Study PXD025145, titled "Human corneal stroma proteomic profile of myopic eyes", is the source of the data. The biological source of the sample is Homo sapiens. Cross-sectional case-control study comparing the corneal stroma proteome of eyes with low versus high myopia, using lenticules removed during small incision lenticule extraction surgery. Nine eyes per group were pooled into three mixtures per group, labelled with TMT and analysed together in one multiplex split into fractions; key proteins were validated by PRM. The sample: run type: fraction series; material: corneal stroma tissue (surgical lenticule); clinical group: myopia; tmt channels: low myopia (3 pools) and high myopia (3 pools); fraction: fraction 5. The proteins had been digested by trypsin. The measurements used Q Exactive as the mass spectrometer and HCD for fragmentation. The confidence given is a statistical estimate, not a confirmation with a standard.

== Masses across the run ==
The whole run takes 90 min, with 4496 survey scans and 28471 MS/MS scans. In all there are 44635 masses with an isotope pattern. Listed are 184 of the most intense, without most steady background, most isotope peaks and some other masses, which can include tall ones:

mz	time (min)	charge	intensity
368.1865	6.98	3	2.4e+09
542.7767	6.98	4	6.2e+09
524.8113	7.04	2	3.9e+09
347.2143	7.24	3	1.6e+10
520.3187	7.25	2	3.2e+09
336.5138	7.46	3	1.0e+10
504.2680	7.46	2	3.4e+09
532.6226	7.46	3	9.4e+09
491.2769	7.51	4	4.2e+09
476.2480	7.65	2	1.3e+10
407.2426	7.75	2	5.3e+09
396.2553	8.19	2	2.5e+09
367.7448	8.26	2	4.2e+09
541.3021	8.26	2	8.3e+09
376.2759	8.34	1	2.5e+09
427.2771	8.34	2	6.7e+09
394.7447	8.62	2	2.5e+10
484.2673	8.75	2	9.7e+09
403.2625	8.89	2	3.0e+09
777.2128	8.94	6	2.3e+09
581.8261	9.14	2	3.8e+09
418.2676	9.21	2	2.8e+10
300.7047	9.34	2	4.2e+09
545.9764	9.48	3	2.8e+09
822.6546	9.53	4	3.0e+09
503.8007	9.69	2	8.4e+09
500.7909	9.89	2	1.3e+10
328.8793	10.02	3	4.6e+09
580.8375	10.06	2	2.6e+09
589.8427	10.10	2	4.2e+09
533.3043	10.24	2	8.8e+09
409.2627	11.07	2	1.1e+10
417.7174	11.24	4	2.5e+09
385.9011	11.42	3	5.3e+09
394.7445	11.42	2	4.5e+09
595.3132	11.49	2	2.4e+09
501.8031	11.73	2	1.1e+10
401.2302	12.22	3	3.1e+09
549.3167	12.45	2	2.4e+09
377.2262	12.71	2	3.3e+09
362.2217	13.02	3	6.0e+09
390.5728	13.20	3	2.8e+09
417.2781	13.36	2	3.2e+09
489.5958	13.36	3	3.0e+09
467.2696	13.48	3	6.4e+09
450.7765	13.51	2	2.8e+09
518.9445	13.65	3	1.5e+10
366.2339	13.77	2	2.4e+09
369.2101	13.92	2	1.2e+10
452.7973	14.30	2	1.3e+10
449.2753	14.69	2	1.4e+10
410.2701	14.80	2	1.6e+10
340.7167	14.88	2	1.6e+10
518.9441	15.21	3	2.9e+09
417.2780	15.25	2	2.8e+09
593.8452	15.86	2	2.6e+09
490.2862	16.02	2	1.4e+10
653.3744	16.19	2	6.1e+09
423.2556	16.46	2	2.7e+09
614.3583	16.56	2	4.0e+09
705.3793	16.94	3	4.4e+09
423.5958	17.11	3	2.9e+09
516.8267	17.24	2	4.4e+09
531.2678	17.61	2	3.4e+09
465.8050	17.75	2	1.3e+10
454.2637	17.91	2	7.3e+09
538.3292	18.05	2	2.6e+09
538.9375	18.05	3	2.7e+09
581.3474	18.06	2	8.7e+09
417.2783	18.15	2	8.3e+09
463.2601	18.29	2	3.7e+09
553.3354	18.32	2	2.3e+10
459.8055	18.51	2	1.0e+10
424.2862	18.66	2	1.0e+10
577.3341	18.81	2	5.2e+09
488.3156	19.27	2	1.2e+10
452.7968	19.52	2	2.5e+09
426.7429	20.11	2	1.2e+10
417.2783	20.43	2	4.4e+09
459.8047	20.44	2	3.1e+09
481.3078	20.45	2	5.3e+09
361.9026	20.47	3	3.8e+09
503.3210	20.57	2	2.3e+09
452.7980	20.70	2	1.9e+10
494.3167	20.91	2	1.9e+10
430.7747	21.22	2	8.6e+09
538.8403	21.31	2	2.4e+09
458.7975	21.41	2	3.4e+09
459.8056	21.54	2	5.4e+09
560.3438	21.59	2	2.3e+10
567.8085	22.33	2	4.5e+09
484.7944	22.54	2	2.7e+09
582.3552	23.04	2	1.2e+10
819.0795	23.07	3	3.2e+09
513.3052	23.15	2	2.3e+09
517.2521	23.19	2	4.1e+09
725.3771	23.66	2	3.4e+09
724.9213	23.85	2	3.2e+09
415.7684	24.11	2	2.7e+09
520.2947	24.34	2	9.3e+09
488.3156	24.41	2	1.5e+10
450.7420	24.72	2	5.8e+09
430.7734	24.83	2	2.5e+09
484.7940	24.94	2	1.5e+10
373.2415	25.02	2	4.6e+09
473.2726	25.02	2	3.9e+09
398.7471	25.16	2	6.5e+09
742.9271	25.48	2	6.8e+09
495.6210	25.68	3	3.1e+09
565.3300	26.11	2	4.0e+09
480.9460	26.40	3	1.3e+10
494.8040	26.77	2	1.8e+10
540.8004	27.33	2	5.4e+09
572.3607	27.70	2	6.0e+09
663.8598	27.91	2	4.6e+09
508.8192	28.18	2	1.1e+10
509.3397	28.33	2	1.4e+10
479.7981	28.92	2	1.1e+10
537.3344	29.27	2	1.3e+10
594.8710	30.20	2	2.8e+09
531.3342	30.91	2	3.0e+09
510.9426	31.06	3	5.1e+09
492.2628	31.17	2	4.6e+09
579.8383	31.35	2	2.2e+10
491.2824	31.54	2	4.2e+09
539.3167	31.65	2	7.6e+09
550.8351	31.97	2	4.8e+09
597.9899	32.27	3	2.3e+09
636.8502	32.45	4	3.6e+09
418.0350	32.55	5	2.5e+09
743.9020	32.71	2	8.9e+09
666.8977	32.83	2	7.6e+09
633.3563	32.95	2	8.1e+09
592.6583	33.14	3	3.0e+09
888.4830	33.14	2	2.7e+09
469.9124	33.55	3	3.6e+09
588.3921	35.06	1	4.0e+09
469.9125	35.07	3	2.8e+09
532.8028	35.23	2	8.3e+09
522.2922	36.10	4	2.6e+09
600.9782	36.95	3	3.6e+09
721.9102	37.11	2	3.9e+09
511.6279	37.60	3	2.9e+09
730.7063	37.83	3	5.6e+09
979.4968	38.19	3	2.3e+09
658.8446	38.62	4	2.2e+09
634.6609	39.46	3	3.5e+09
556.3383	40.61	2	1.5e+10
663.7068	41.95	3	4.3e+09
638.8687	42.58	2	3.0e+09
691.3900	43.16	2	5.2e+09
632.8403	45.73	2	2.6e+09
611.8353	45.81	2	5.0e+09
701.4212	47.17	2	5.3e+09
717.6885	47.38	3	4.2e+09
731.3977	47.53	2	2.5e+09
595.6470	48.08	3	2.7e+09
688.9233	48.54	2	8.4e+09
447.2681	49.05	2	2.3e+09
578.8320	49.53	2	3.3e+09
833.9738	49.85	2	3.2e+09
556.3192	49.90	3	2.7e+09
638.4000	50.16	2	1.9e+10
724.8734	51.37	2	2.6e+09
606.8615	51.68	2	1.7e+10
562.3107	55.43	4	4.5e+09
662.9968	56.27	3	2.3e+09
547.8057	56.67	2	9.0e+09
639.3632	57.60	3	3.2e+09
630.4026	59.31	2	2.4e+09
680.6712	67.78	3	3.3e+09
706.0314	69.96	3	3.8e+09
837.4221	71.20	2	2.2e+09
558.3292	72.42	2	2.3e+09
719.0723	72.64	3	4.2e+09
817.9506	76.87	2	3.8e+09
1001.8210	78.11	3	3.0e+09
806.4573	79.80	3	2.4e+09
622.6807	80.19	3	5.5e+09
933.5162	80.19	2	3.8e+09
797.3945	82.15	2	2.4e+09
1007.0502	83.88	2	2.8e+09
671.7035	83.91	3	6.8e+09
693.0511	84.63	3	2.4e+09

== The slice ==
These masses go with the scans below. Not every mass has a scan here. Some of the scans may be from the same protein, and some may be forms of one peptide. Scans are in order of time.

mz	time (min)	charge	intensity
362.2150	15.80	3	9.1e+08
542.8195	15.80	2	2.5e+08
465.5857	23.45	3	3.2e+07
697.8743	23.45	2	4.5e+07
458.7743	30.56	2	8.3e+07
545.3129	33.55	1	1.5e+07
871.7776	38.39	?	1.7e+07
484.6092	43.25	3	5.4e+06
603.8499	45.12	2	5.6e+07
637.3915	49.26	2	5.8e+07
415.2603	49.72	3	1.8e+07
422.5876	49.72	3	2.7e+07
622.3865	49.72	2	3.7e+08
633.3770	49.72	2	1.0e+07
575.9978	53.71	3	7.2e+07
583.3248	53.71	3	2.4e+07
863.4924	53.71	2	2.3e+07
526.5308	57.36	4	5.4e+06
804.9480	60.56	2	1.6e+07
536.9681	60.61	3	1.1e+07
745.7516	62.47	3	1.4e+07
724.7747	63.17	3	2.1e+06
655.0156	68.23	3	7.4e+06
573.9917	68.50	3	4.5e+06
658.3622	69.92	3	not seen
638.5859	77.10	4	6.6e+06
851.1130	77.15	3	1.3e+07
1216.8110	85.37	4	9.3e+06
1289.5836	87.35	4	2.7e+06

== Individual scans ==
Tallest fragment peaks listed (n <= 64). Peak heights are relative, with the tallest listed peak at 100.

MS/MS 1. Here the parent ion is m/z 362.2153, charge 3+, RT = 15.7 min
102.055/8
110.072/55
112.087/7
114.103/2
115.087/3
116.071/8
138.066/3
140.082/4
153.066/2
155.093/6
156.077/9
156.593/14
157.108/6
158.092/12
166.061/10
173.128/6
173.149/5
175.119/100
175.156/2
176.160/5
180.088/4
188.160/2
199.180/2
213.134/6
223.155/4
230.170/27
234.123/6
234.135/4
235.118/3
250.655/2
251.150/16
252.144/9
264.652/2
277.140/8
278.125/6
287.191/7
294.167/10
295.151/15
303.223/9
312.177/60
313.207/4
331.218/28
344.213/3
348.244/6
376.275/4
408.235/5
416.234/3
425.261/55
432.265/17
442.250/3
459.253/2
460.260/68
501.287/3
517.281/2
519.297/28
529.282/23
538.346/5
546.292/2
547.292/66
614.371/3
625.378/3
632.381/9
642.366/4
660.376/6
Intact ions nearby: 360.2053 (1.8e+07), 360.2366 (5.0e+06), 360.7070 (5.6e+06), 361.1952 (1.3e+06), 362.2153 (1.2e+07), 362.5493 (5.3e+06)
Candidate: [TMT6plex]-TESIIHR
Conf.: 99%
Protein: Pigment epithelium-derived factor (SERPINF1, P36955)
Annotation: 102.055 = imm. E, 110.072 = imm. H, 112.087 = imm. R-NH3, 156.593 = y(2)++, 157.108 = y(1)-H2O, 158.092 = y(1)-NH3, 175.119 = y(1), 213.134 = y(3)++, 223.155 = int IH-CO, 230.170 = whole tag, 251.150 = int IH, 252.144 = y(6)+++, 294.167 = y(2)-H2O, 295.151 = y(2)-NH3, 303.223 = a(1), 312.177 = y(2), 331.218 = b(1), 408.235 = y(3)-NH3, 425.261 = y(3), 432.265 = a(2), 442.250 = b(2)-H2O, 460.260 = b(2), 519.297 = a(3), 529.282 = b(3)-H2O, 538.346 = y(4), 547.292 = b(3), 625.378 = y(5), 632.381 = a(4), 642.366 = b(4)-H2O, 660.376 = b(4)

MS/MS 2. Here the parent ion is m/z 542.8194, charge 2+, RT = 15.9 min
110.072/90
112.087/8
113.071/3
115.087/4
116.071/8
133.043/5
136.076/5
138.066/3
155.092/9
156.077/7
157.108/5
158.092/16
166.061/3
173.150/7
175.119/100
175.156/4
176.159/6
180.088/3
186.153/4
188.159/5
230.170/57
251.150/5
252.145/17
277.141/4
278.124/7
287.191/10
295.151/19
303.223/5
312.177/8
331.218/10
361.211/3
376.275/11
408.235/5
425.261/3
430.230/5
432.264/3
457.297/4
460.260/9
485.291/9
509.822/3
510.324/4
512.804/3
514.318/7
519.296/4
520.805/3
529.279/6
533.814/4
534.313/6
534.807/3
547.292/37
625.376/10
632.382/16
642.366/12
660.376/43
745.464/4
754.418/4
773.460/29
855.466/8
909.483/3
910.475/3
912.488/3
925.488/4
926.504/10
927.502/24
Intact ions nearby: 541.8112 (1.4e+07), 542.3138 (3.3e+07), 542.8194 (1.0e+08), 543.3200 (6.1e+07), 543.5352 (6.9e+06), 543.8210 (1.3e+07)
The same neutral mass as scan 1, at another charge and at about the same time. Recurring here: that scan's b(1), b(2), b(3), b(4), y(1), y(2), y(3) and y(5).
Candidate: [TMT6plex]-TESIIHR
Conf.: 99%
Protein: Pigment epithelium-derived factor (SERPINF1, P36955)
Annotation: 110.072 = imm. H, 112.087 = imm. R-NH3, 157.108 = y(1)-H2O, 158.092 = y(1)-NH3, 175.119 = y(1), 230.170 = whole tag, 251.150 = int IH, 295.151 = y(2)-NH3, 303.223 = a(1), 312.177 = y(2), 331.218 = b(1), 408.235 = y(3)-NH3, 425.261 = y(3), 432.264 = a(2), 460.260 = b(2), 519.296 = a(3), 529.279 = b(3)-H2O, 533.814 = prec-H2O++, 547.292 = b(3), 625.376 = y(5), 632.382 = a(4), 642.366 = b(4)-H2O, 660.376 = b(4), 745.464 = a(5), 754.418 = y(6), 773.460 = b(5)

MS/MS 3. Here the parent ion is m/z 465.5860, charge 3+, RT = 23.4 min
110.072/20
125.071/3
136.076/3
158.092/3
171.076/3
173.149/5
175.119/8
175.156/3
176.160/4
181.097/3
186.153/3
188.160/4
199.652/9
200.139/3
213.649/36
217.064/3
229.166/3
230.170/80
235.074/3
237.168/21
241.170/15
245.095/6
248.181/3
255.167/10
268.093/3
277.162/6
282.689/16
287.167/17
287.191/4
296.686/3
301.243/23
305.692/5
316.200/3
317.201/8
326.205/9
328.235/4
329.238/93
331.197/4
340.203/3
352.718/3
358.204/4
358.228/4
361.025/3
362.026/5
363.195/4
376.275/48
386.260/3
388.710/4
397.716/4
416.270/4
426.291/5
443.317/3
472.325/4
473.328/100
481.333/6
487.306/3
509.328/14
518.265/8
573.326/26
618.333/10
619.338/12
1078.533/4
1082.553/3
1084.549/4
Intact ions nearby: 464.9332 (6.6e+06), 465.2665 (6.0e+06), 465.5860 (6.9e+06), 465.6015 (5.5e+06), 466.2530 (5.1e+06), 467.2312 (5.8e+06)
Candidate: [TMT6plex]-VPM[Oxidation]M[Oxidation]SDPK[TMT6plex]
Conf.: 95%
Protein: Pigment epithelium-derived factor (SERPINF1, P36955)
Annotation: 217.064 = int M[Oxidation]S-H2O, 230.170 = whole tag, 235.074 = int M[Oxidation]S, 237.168 = y(2)++, 245.095 = int PM[Oxidation], 301.243 = a(1), 329.238 = b(1), 376.275 = y(1), 426.291 = b(2), 473.328 = y(2), 509.328 = b(3)-CH4SO, 573.326 = b(3)

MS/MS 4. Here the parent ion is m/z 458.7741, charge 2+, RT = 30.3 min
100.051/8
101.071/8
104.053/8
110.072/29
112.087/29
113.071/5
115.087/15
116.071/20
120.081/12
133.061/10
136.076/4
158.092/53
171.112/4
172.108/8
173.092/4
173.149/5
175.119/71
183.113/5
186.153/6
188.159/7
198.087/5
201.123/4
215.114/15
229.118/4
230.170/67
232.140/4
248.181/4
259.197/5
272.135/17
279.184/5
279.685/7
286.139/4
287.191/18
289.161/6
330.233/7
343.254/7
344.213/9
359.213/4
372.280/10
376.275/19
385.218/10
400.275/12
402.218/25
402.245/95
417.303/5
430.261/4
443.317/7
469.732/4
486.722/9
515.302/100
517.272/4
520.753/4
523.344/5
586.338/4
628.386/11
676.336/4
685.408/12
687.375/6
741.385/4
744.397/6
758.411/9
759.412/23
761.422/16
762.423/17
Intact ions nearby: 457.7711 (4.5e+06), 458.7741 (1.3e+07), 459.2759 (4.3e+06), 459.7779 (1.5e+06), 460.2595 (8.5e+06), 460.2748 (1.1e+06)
Candidate: [TMT6plex]-GLDLGGR
Conf.: 99%
Protein: Neuroblast differentiation-associated protein AHNAK (AHNAK, Q09666)
Annotation: 112.087 = imm. R-NH3, 158.092 = y(1)-NH3, 171.112 = int LG, 175.119 = y(1), 201.123 = int LD-CO, 215.114 = y(2)-NH3, 229.118 = int LD, 230.170 = whole tag, 232.140 = y(2), 259.197 = a(1), 272.135 = y(3)-NH3, 286.139 = int DLG, 287.191 = b(1), 289.161 = y(3), 372.280 = a(2), 385.218 = y(4)-NH3, 400.275 = b(2), 402.245 = y(4), 515.302 = b(3), 517.272 = y(5), 628.386 = b(4), 685.408 = b(5)

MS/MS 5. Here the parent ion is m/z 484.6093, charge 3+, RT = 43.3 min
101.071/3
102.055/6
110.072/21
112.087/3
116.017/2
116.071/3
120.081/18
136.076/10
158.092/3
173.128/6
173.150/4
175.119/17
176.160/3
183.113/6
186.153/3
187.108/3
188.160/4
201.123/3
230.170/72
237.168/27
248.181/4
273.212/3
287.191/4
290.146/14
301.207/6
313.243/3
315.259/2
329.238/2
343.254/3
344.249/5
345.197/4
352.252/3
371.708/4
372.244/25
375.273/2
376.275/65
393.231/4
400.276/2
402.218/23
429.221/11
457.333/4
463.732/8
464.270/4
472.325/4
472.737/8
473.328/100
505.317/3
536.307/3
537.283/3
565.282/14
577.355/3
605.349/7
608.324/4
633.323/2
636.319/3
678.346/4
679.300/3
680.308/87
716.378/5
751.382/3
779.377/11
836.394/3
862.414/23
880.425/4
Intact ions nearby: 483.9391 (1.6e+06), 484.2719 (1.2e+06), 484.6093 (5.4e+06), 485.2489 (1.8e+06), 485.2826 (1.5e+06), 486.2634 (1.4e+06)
Candidate: [TMT6plex]-GDYDVTVPK[TMT6plex]
Conf.: 99%
Protein: Neuroblast differentiation-associated protein AHNAK (AHNAK, Q09666)
Annotation: 136.076 = imm. Y, 173.128 = int VT-CO, 183.113 = int VT-H2O, 201.123 = int VT, 230.170 = whole tag, 237.168 = y(2)++, 287.191 = b(1), 376.275 = y(1), 402.218 = b(2), 473.328 = y(2), 537.283 = a(3), 565.282 = b(3), 680.308 = b(4), 751.382 = a(5), 779.377 = b(5), 862.414 = b(6)-H2O, 880.425 = b(6)

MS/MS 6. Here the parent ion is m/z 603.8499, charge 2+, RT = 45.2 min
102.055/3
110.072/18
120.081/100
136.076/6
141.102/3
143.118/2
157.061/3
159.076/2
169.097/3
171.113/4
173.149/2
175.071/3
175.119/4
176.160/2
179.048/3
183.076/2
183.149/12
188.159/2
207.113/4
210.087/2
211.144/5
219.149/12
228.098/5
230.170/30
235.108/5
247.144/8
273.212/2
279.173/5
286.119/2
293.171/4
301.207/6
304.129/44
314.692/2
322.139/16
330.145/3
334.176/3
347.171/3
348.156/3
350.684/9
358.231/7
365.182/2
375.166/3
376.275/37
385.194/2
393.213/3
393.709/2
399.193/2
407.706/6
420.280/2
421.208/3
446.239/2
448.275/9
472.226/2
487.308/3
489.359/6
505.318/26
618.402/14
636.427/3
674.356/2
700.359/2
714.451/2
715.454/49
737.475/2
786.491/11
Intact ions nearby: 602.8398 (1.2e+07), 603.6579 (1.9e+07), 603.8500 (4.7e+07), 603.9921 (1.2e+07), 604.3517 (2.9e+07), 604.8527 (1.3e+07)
Candidate: SSFVAPLEK[TMT6plex]
Conf.: 99%
Protein: Pigment epithelium-derived factor (SERPINF1, P36955)
Annotation: 102.055 = imm. E, 120.081 = imm. F, 141.102 = int AP-CO, 143.118 = int VA-CO, 157.061 = b(2)-H2O, 169.097 = int AP, 171.113 = int VA, 175.071 = b(2), 183.149 = int PL-CO, 207.113 = int SF-CO, 211.144 = int PL, 219.149 = int FV-CO, 230.170 = whole tag, 235.108 = int SF, 247.144 = int FV, 304.129 = b(3)-H2O, 322.139 = b(3), 334.176 = int SFV, 358.231 = y(4)++, 376.275 = y(1), 393.213 = a(4), 421.208 = b(4), 487.308 = y(2)-H2O, 505.318 = y(2), 618.402 = y(3), 715.454 = y(4), 786.491 = y(5)

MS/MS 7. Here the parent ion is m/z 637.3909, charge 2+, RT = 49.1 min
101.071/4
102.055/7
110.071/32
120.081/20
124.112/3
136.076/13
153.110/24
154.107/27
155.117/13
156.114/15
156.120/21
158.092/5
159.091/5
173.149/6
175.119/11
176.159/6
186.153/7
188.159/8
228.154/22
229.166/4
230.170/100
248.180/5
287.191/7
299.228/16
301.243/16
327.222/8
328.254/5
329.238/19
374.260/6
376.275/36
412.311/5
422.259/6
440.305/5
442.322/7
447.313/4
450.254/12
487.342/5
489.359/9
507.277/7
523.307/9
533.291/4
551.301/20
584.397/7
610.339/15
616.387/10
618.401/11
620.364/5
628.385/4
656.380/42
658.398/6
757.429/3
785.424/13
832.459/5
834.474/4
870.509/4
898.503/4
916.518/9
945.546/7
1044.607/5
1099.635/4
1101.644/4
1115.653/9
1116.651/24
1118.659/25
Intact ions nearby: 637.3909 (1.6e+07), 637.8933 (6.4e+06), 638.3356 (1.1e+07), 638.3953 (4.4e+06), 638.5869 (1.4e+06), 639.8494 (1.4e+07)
Candidate: [TMT6plex]-VP[Oxidation]DVELK[TMT6plex]
Conf.: 20%
Runners-up: [TMT6plex]-VP[Oxidation]DVEIK[TMT6plex] 20%
These differ only by I and L, which have the same mass.
Protein: Neuroblast differentiation-associated protein AHNAK (AHNAK, Q09666), if the peptide is right
Annotation (first sequence): 102.055 = imm. E, 230.170 = whole tag, 301.243 = a(1), 329.238 = b(1), 376.275 = y(1), 489.359 = y(2), 618.401 = y(3), 628.385 = prec-H2O++, 656.380 = b(4), 757.429 = a(5), 785.424 = b(5), 870.509 = a(6), 898.503 = b(6), 945.546 = y(6)

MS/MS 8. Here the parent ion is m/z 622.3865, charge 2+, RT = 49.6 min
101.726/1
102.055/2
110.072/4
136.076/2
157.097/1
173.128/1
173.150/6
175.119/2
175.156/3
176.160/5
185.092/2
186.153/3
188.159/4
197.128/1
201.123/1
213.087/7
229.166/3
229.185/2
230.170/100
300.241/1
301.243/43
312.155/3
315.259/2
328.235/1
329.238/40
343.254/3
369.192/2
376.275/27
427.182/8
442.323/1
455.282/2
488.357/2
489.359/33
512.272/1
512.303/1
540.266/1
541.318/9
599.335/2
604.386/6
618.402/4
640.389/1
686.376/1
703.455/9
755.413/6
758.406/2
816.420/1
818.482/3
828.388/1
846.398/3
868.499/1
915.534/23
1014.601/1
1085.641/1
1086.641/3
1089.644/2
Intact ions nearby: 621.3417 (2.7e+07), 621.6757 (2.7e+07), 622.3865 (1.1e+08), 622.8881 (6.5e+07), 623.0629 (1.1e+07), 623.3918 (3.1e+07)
Candidate: [TMT6plex]-VPDVDIK[TMT6plex]
Conf.: 99%
Protein: Neuroblast differentiation-associated protein AHNAK (AHNAK, Q09666) (or a close relative)
Annotation: 185.092 = int PD-CO, 213.087 = int PD, 230.170 = whole tag, 301.243 = a(1), 312.155 = int PDV, 329.238 = b(1), 376.275 = y(1), 427.182 = int PDVD, 489.359 = y(2), 540.266 = int PDVDI, 541.318 = b(3), 604.386 = y(3), 640.389 = b(4), 703.455 = y(4), 755.413 = b(5), 818.482 = y(5), 868.499 = b(6), 915.534 = y(6)

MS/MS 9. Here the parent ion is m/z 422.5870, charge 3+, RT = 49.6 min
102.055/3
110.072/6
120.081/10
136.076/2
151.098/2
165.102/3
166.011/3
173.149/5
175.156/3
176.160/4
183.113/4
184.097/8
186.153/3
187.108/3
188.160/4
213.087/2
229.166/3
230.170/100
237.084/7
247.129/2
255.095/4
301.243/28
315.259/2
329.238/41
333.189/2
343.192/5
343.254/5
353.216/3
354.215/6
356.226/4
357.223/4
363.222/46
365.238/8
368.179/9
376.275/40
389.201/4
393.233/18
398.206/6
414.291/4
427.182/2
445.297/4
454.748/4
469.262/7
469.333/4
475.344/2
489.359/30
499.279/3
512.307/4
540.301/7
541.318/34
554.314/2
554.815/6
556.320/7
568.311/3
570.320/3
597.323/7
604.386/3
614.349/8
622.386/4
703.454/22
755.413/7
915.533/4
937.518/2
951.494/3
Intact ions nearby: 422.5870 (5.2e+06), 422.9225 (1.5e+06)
Relative to scan 8, the neutral mass is about 21.98 Da heavier. The peaks in common include scan 8's b(1), b(3), y(1) and y(2). Moved by the same mass: that scan's y(6) to 937.518.
Candidate: [TMT6plex]-VPDVDIK[TMT6plex] and a sodium ion in place of a proton (+21.982 Da), position not fixed by the fragments
Conf.: 90%
Protein: Neuroblast differentiation-associated protein AHNAK (AHNAK, Q09666) (or a close relative)
Annotation: 230.170 = whole tag, 301.243 = a(1), 329.238 = b(1), 354.215 = y(4)-H2O++, 363.222 = y(4)++, 376.275 = y(1), 469.262 = y(6)++, 489.359 = y(2), 541.318 = b(3), 937.518 = y(6)

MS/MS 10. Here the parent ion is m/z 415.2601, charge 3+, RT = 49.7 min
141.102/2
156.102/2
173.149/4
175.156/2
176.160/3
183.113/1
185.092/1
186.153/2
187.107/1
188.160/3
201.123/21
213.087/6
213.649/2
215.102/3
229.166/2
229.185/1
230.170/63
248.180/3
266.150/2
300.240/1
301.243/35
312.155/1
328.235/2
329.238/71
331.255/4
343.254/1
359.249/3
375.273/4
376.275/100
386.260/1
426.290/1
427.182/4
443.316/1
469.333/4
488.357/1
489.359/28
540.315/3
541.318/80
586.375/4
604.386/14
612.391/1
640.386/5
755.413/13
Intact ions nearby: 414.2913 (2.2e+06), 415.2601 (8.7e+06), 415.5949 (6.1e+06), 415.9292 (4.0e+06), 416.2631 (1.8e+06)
The same neutral mass as scan 8, at another charge and at about the same time. Shared peaks include scan 8's b(1), b(3), b(4), b(5), y(1), y(2) and y(3).
Candidate: [TMT6plex]-VPDVDIK[TMT6plex]
Conf.: 99%
Protein: Neuroblast differentiation-associated protein AHNAK (AHNAK, Q09666) (or a close relative)
Annotation: 185.092 = int PD-CO, 187.107 = int DV-CO, 213.087 = int PD, 215.102 = int DV, 230.170 = whole tag, 301.243 = a(1), 312.155 = int PDV, 329.238 = b(1), 359.249 = y(1)-NH3, 376.275 = y(1), 426.290 = b(2), 427.182 = int PDVD, 489.359 = y(2), 541.318 = b(3), 586.375 = y(3)-H2O, 604.386 = y(3), 612.391 = a(4), 640.386 = b(4), 755.413 = b(5)

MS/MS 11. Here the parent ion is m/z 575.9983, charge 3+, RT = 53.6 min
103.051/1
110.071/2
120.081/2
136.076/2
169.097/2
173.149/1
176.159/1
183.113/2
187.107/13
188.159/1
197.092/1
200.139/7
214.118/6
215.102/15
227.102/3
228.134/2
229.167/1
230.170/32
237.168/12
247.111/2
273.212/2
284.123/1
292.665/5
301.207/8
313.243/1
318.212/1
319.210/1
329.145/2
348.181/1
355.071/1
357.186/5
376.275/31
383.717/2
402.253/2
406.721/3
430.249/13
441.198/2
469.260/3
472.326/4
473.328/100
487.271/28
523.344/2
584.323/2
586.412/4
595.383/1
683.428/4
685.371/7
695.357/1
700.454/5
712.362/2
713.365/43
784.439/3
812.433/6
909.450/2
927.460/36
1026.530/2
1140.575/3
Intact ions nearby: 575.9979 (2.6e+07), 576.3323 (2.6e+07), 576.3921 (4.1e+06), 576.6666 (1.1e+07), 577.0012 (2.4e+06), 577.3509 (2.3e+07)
Candidate: [TMT6plex]-AEGPEVDVNLPK[TMT6plex]
Conf.: 99%
Protein: Neuroblast differentiation-associated protein AHNAK (AHNAK, Q09666)
Annotation: 187.107 = int VD-CO, 200.139 = int NL-CO, 214.118 = int VN, 215.102 = int VD, 227.102 = int PE, 228.134 = int NL, 230.170 = whole tag, 237.168 = y(2)++, 273.212 = a(1), 284.123 = int EGP, 301.207 = b(1), 329.145 = int DVN, 376.275 = y(1), 402.253 = a(2), 430.249 = b(2), 441.198 = int PEVD, 469.260 = b(3)-H2O, 473.328 = y(2), 487.271 = b(3), 584.323 = b(4), 586.412 = y(3), 683.428 = y(4)-NH3, 685.371 = a(5), 695.357 = b(5)-H2O, 700.454 = y(4), 713.365 = b(5), 784.439 = a(6), 812.433 = b(6), 909.450 = b(7)-H2O, 927.460 = b(7), 1026.530 = b(8), 1140.575 = b(9)

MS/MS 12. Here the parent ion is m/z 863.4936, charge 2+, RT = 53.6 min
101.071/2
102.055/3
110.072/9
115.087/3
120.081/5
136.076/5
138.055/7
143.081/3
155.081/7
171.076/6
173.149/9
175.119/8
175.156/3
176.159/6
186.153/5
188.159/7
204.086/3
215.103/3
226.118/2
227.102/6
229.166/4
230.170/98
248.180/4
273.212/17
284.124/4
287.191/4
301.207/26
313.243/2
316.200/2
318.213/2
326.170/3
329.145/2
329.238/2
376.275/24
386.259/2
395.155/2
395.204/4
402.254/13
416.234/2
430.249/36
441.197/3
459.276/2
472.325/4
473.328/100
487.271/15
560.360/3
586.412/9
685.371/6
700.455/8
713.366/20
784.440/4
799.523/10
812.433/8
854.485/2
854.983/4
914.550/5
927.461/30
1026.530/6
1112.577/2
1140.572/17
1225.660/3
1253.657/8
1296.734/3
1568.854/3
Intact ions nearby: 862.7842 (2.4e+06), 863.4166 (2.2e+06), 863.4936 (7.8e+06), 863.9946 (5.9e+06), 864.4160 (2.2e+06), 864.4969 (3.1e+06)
The same neutral mass as scan 11, in a different charge state and at about the same time. The peaks in common include scan 11's b(6), b(7), b(8), b(9), y(1), y(2), y(3) and y(4).
Candidate: [TMT6plex]-AEGPEVDVNLPK[TMT6plex]
Conf.: 99%
Protein: Neuroblast differentiation-associated protein AHNAK (AHNAK, Q09666)
Annotation: 102.055 = imm. E, 155.081 = int GP, 215.103 = int VD, 227.102 = int PE, 230.170 = whole tag, 273.212 = a(1), 284.124 = int EGP, 301.207 = b(1), 326.170 = int PEV, 329.145 = int DVN, 376.275 = y(1), 402.254 = a(2), 430.249 = b(2), 441.197 = int PEVD, 459.276 = a(3), 473.328 = y(2), 487.271 = b(3), 586.412 = y(3), 685.371 = a(5), 700.455 = y(4), 713.366 = b(5), 784.440 = a(6), 799.523 = y(5), 812.433 = b(6), 854.485 = prec-H2O++, 854.983 = prec-NH3++, 914.550 = y(6), 927.461 = b(7), 1026.530 = b(8), 1112.577 = a(9), 1140.572 = b(9), 1225.660 = a(10), 1253.657 = b(10), 1296.734 = y(10)

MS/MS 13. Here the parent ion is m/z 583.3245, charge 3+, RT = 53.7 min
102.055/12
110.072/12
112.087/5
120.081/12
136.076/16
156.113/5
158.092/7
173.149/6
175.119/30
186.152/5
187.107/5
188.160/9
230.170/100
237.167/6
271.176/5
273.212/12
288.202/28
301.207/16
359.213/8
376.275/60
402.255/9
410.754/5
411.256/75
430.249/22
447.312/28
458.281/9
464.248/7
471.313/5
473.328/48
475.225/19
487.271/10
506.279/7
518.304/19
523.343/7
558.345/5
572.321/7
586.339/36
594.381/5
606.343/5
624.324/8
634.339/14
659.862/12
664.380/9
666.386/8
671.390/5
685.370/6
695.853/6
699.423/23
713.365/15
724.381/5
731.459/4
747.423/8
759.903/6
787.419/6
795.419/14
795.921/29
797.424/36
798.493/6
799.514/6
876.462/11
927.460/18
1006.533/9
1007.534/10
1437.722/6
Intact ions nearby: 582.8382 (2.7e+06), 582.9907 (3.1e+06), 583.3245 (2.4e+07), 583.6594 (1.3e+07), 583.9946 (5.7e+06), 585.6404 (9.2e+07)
Candidate: unassigned

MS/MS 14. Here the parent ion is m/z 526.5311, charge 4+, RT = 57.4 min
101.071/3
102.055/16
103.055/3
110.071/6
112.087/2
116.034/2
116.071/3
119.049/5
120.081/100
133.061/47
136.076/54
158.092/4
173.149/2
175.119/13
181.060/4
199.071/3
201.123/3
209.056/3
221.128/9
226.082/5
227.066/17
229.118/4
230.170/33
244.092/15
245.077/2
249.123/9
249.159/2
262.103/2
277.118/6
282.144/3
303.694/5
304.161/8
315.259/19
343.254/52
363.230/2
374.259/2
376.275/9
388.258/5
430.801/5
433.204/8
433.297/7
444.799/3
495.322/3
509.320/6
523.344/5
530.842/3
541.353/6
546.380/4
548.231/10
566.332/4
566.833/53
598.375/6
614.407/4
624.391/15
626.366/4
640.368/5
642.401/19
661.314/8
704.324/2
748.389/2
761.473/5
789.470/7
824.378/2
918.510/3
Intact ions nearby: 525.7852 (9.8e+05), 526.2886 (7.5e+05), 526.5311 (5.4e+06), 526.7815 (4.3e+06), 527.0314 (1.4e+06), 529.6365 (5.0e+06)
Candidate: [TMT6plex]-K[TMT6plex]TSLEDFYLDEER
Conf.: 99%
Protein: Pigment epithelium-derived factor (SERPINF1, P36955)
Annotation: 102.055 = imm. E, 112.087 = imm. R-NH3, 120.081 = imm. F, 136.076 = imm. Y, 158.092 = y(1)-NH3, 175.119 = y(1), 201.123 = int SL, 227.066 = int ED-H2O, 229.118 = int LD, 230.170 = whole tag, 245.077 = int ED, 304.161 = y(2), 388.258 = b(3)++, 433.204 = y(3), 444.799 = b(4)++, 509.320 = b(5)++, 548.231 = y(4), 566.833 = b(6)++, 640.368 = b(7)++, 661.314 = y(5), 824.378 = y(6)

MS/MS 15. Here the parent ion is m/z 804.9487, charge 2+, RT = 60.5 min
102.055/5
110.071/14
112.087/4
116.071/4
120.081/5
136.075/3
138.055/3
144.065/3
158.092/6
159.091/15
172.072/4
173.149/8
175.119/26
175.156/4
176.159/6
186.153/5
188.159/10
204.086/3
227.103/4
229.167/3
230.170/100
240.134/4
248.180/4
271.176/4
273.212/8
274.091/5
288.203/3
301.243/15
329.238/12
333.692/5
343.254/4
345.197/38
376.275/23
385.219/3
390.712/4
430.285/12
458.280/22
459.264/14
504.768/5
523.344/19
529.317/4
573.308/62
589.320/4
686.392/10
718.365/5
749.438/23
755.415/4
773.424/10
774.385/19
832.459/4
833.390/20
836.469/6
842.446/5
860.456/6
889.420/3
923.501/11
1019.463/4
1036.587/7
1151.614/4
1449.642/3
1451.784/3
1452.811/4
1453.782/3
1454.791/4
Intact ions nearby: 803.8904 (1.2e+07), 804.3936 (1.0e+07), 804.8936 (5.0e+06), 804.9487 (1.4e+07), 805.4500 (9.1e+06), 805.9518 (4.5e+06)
Candidate: [TMT6plex]-DIDISSPEFK[TMT6plex]
Conf.: 99%
Protein: Neuroblast differentiation-associated protein AHNAK (AHNAK, Q09666)
Annotation: 102.055 = imm. E, 120.081 = imm. F, 230.170 = whole tag, 345.197 = b(1), 376.275 = y(1), 430.285 = a(2), 458.280 = b(2), 523.344 = y(2), 573.308 = b(3), 686.392 = b(4), 749.438 = y(4), 755.415 = b(5)-H2O, 773.424 = b(5), 832.459 = a(6), 836.469 = y(5), 842.446 = b(6)-H2O, 860.456 = b(6), 923.501 = y(6), 1036.587 = y(7), 1151.614 = y(8)
Likely interfering peptide: [TMT6plex]-VEMEDWEGNLR [z=2] - 175.119 = y(1), 288.203 = y(2), 459.264 = y(4), 589.320 = b(3), 718.365 = b(4), 774.385 = y(6), 833.390 = b(5), 889.420 = y(7), 1019.463 = b(6)

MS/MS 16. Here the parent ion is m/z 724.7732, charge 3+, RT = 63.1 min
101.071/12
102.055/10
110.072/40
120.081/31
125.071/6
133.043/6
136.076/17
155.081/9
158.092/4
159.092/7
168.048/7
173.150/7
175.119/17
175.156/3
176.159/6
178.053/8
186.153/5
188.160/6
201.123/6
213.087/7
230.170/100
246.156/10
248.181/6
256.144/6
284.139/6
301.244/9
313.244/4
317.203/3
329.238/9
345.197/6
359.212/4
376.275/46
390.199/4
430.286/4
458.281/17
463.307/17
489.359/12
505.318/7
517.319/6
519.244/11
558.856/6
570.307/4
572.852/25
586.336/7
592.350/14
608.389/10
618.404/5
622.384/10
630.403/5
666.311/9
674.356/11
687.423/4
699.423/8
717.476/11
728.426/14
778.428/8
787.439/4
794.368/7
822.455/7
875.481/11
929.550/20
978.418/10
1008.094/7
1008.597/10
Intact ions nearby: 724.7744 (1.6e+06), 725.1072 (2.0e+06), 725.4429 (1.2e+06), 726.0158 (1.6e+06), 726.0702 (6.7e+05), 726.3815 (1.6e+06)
Candidate: [TMT6plex]-VESEIK[TMT6plex]VPDVELK[TMT6plex]
Conf.: 99%
Protein: Neuroblast differentiation-associated protein AHNAK (AHNAK, Q09666)
Annotation: 102.055 = imm. E, 230.170 = whole tag, 301.244 = a(1), 329.238 = b(1), 376.275 = y(1), 430.286 = a(2), 458.281 = b(2), 489.359 = y(2), 517.319 = a(3), 572.852 = b(6)++, 618.404 = y(3), 622.384 = b(7)++, 674.356 = b(4), 687.423 = int SEIK[TMT6plex], 717.476 = y(4), 728.426 = b(9)++, 787.439 = b(5), 929.550 = y(6)

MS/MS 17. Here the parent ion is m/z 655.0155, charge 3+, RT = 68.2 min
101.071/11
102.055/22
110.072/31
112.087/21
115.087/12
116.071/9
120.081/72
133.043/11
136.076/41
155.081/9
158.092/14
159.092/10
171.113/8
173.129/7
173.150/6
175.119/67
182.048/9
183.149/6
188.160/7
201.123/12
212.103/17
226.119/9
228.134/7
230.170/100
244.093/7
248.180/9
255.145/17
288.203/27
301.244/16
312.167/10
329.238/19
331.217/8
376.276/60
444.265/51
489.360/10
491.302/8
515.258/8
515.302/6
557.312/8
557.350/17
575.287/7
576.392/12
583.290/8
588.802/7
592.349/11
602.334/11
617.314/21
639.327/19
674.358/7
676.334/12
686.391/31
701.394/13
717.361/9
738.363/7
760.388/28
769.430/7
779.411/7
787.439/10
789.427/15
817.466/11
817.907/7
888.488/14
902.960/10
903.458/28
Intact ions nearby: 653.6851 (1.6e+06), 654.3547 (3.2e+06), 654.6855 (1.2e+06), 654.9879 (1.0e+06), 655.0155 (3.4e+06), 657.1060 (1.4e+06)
Candidate: [TMT6plex]-VDIETPNLEGTLTGPR, carrying a sodium ion in place of a proton (+21.982 Da) at an undetermined site
Conf.: 40%
Protein: Neuroblast differentiation-associated protein AHNAK (AHNAK, Q09666), if the peptide is right
Annotation: 102.055 = imm. E, 112.087 = imm. R-NH3, 158.092 = y(1)-NH3, 175.119 = y(1), 230.170 = whole tag, 255.145 = y(2)-NH3, 301.244 = a(1), 312.167 = y(3)-NH3, 329.238 = b(1), 444.265 = b(2), 557.350 = b(3), 588.802 = y(11)++, 639.327 = y(12)++, 686.391 = b(4), 701.394 = y(7), 760.388 = y(14)++, 769.430 = b(5)-H2O, 787.439 = b(5), 817.907 = y(15)++

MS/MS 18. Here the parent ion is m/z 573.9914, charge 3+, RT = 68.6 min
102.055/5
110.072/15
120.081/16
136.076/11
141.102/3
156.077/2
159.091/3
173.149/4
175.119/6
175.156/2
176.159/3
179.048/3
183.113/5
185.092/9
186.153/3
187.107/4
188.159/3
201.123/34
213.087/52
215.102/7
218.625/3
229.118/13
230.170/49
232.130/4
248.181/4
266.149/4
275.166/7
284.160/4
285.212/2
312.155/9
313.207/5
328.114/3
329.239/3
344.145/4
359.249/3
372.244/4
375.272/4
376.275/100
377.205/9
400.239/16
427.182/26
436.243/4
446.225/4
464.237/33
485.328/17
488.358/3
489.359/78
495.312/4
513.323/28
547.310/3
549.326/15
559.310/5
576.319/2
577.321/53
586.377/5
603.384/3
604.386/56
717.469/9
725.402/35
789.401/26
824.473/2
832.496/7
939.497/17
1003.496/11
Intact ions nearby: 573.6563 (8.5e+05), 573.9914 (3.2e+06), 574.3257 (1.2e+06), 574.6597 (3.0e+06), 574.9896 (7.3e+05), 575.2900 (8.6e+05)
Candidate: [TMT6plex]-M[Oxidation]SLPDVDLDLK[TMT6plex]
Conf.: 99%
Protein: Neuroblast differentiation-associated protein AHNAK (AHNAK, Q09666)
Annotation: 183.113 = int SL-H2O, 185.092 = int PD-CO, 187.107 = int DV-CO, 201.123 = int SL, 213.087 = int PD, 215.102 = int DV, 229.118 = int DL, 230.170 = whole tag, 312.155 = int PDV, 344.145 = int DLD, 359.249 = y(1)-NH3, 376.275 = y(1), 377.205 = b(1), 400.239 = b(2)-CH4SO, 427.182 = int PDVD, 436.243 = a(2), 446.225 = b(2)-H2O, 464.237 = b(2), 489.359 = y(2), 513.323 = b(3)-CH4SO, 549.326 = a(3), 559.310 = b(3)-H2O, 577.321 = b(3), 586.377 = y(3)-H2O, 604.386 = y(3), 717.469 = y(4), 725.402 = b(5)-CH4SO, 789.401 = b(5), 824.473 = b(6)-CH4SO, 832.496 = y(5), 939.497 = b(7)-CH4SO, 1003.496 = b(7)

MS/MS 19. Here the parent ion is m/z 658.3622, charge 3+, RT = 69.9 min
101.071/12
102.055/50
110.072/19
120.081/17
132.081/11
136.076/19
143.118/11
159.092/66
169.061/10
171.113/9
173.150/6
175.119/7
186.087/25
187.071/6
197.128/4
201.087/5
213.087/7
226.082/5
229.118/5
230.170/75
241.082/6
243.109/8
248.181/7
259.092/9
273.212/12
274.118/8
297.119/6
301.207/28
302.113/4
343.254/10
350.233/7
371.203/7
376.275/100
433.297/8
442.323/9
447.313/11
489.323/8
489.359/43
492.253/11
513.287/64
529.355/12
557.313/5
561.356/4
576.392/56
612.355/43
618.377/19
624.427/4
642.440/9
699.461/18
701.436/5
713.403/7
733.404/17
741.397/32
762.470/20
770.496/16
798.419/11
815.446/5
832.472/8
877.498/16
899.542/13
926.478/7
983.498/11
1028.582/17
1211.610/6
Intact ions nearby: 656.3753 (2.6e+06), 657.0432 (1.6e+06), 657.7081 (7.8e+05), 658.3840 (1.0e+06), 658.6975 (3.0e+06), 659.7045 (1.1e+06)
Candidate: [TMT6plex]-APDVEGQGLDWSLK[TMT6plex]
Conf.: 99%
Protein: Neuroblast differentiation-associated protein AHNAK (AHNAK, Q09666)
Annotation: 101.071 = imm. Q, 102.055 = imm. E, 143.118 = int GL-CO, 159.092 = imm. W, 169.061 = int EG-H2O, 171.113 = int GL, 186.087 = int GQ, 187.071 = int EG, 213.087 = int PD, 229.118 = int VE, 230.170 = whole tag, 243.109 = int GQG, 273.212 = a(1), 274.118 = int WS, 301.207 = b(1), 302.113 = int DW, 376.275 = y(1), 489.359 = y(2), 513.287 = b(3), 576.392 = y(3), 612.355 = b(4), 713.403 = a(5), 741.397 = b(5), 762.470 = y(4), 798.419 = b(6), 877.498 = y(5), 926.478 = b(7), 983.498 = b(8), 1211.610 = b(10)

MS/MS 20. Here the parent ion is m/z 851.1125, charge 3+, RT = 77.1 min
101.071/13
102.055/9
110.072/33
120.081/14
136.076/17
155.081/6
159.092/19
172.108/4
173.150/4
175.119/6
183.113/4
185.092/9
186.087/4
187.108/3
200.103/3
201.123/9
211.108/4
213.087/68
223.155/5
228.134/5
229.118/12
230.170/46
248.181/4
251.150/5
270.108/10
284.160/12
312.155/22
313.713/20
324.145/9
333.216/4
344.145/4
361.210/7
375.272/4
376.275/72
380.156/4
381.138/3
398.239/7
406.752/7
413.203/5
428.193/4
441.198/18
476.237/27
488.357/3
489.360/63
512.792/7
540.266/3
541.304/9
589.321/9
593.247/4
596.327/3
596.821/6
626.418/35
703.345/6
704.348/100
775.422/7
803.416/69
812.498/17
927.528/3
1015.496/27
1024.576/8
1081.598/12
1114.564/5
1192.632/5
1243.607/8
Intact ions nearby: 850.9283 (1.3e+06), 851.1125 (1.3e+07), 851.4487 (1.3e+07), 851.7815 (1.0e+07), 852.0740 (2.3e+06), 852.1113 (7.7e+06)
Candidate: [TMT6plex]-MDIDVPDVEVQGPDWHLK[TMT6plex]
Conf.: 99%
Protein: Neuroblast differentiation-associated protein AHNAK (AHNAK, Q09666)
Annotation: 101.071 = imm. Q, 102.055 = imm. E, 110.072 = imm. H, 155.081 = int GP, 159.092 = imm. W, 185.092 = int PD-CO, 186.087 = int QG, 201.123 = int DI-CO, 213.087 = int PD, 223.155 = int HL-CO, 228.134 = int VQ, 229.118 = int DI, 230.170 = whole tag, 251.150 = int HL, 270.108 = int GPD, 312.155 = int DVP, 313.713 = y(3)++, 324.145 = int WH, 333.216 = a(1), 344.145 = int DID, 361.210 = b(1), 376.275 = y(1), 398.239 = y(4)-NH3++, 406.752 = y(4)++, 441.198 = int PDVE, 476.237 = b(2), 489.360 = y(2), 512.792 = y(6)++, 540.266 = int PDVEV, 541.304 = y(7)++, 589.321 = b(3), 596.327 = y(8)-H2O++, 596.821 = y(8)-NH3++, 626.418 = y(3), 704.348 = b(4), 775.422 = a(5), 803.416 = b(5), 812.498 = y(4), 927.528 = y(5), 1015.496 = b(7), 1024.576 = y(6), 1081.598 = y(7), 1114.564 = b(8), 1192.632 = y(8)-NH3, 1243.607 = b(9)

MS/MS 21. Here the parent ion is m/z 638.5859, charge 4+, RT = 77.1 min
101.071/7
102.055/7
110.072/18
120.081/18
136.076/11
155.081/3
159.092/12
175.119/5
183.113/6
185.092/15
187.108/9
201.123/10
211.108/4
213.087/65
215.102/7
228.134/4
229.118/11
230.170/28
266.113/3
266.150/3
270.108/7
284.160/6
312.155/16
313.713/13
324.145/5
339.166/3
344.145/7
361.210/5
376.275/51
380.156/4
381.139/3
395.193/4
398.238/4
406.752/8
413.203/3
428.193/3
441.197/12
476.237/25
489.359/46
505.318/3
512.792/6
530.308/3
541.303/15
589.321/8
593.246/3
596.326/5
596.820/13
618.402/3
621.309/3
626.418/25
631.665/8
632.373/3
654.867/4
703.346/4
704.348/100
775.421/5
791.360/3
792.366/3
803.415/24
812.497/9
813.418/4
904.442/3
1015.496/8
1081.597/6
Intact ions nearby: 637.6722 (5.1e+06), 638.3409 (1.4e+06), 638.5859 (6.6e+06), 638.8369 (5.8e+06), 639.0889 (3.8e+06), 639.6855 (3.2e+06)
The same neutral mass as scan 20, in a different charge state and at about the same time. The peaks in common include that scan's y(2), y(3), y(3)++, y(4), y(4)++, y(6)++, y(7) and y(7)++.
Candidate: [TMT6plex]-MDIDVPDVEVQGPDWHLK[TMT6plex]
Conf.: 99%
Protein: Neuroblast differentiation-associated protein AHNAK (AHNAK, Q09666)
Annotation: 101.071 = imm. Q, 102.055 = imm. E, 110.072 = imm. H, 155.081 = int GP, 159.092 = imm. W, 185.092 = int PD-CO, 187.108 = int DV-CO, 201.123 = int DI-CO, 213.087 = int PD, 215.102 = int DV, 228.134 = int VQ, 229.118 = int DI, 230.170 = whole tag, 270.108 = int GPD, 312.155 = int DVP, 313.713 = y(3)++, 324.145 = int WH, 344.145 = int DID, 361.210 = b(1), 376.275 = y(1), 398.238 = y(4)-NH3++, 406.752 = y(4)++, 441.197 = int PDVE, 476.237 = b(2), 489.359 = y(2), 512.792 = y(6)++, 541.303 = y(7)++, 589.321 = b(3), 596.326 = y(8)-H2O++, 596.820 = y(8)-NH3++, 626.418 = y(3), 654.867 = y(9)++, 704.348 = b(4), 775.421 = a(5), 803.415 = b(5), 812.497 = y(4), 1015.496 = b(7), 1081.597 = y(7)

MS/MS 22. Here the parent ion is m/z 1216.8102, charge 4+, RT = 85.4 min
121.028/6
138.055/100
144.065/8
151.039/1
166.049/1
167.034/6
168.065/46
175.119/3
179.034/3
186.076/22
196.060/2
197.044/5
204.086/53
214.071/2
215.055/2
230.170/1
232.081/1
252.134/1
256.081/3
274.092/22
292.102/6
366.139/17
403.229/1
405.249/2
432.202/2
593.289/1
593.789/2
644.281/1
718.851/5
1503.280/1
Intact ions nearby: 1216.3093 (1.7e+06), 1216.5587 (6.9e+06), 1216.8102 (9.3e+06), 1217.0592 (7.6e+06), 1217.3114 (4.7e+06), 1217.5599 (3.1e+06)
Candidate: no peptide assigned

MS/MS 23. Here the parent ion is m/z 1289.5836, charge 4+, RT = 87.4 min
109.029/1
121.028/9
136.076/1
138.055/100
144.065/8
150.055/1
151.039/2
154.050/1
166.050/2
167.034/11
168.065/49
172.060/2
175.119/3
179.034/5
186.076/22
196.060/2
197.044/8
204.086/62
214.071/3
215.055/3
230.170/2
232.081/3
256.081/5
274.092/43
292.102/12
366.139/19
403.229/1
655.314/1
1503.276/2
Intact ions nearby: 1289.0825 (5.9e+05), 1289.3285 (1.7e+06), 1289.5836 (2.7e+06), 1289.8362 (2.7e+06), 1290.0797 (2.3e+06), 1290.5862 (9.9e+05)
Candidate: not identified

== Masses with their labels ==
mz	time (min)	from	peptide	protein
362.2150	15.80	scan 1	[TMT6plex]-TESIIHR	SERPINF1
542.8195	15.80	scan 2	[TMT6plex]-TESIIHR	SERPINF1
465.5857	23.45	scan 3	[TMT6plex]-VPM[Oxidation]M[Oxidation]SDPK[TMT6plex]	SERPINF1
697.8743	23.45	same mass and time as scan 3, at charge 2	[TMT6plex]-VPM[Oxidation]M[Oxidation]SDPK[TMT6plex]	SERPINF1
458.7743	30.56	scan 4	[TMT6plex]-GLDLGGR	AHNAK
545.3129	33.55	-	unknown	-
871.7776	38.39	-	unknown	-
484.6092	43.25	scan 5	[TMT6plex]-GDYDVTVPK[TMT6plex]	AHNAK
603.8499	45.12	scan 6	SSFVAPLEK[TMT6plex]	SERPINF1
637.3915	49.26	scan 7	[TMT6plex]-VP[Oxidation]DVELK[TMT6plex] (only a guess)	AHNAK, if the peptide is right
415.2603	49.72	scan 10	[TMT6plex]-VPDVDIK[TMT6plex]	AHNAK (or a close relative)
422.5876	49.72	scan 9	[TMT6plex]-VPDVDIK[TMT6plex], carrying a sodium ion in place of a proton (+21.982 Da) at an undetermined site	AHNAK (or a close relative)
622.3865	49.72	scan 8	[TMT6plex]-VPDVDIK[TMT6plex]	AHNAK (or a close relative)
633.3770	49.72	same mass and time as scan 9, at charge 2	[TMT6plex]-VPDVDIK[TMT6plex] and a sodium ion in place of a proton (+21.982 Da), position not fixed by the fragments	AHNAK (or a close relative)
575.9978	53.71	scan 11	[TMT6plex]-AEGPEVDVNLPK[TMT6plex]	AHNAK
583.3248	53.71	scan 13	unknown	-
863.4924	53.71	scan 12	[TMT6plex]-AEGPEVDVNLPK[TMT6plex]	AHNAK
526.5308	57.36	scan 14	[TMT6plex]-K[TMT6plex]TSLEDFYLDEER	SERPINF1
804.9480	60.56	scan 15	[TMT6plex]-DIDISSPEFK[TMT6plex]	AHNAK
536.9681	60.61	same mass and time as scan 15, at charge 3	[TMT6plex]-DIDISSPEFK[TMT6plex]	AHNAK
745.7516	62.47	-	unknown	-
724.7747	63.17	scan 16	[TMT6plex]-VESEIK[TMT6plex]VPDVELK[TMT6plex]	AHNAK
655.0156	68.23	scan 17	[TMT6plex]-VDIETPNLEGTLTGPR plus a sodium ion in place of a proton (+21.982 Da), site not determined (only a guess)	AHNAK, if the peptide is right
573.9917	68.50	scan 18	[TMT6plex]-M[Oxidation]SLPDVDLDLK[TMT6plex]	AHNAK
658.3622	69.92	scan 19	[TMT6plex]-APDVEGQGLDWSLK[TMT6plex]	AHNAK
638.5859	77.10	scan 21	[TMT6plex]-MDIDVPDVEVQGPDWHLK[TMT6plex]	AHNAK
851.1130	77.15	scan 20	[TMT6plex]-MDIDVPDVEVQGPDWHLK[TMT6plex]	AHNAK
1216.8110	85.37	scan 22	unknown	-
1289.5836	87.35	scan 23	unknown	-

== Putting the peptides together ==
- Scans 1, 2, 3, 6 and 14: 4 peptides of Pigment epithelium-derived factor (SERPINF1, P36955). These scans cover residues 100-106, 152-160, 225-237 and 241-248 of its 418 residues.
- Scans 4, 5, 8, 9, 10, 11, 12, 15, 16, 18, 19, 20 and 21: 9 peptides of Neuroblast differentiation-associated protein AHNAK (AHNAK, Q09666). These scans cover residues 172-181, 264-270, 764-775, 843-855, 859-876, 1067-1077, 1112-1125, 1354-1360 and 1467-1475 of its 5890 residues. 1 of the peptides could also come from a close relative. Scans 7 and 17 may belong here too.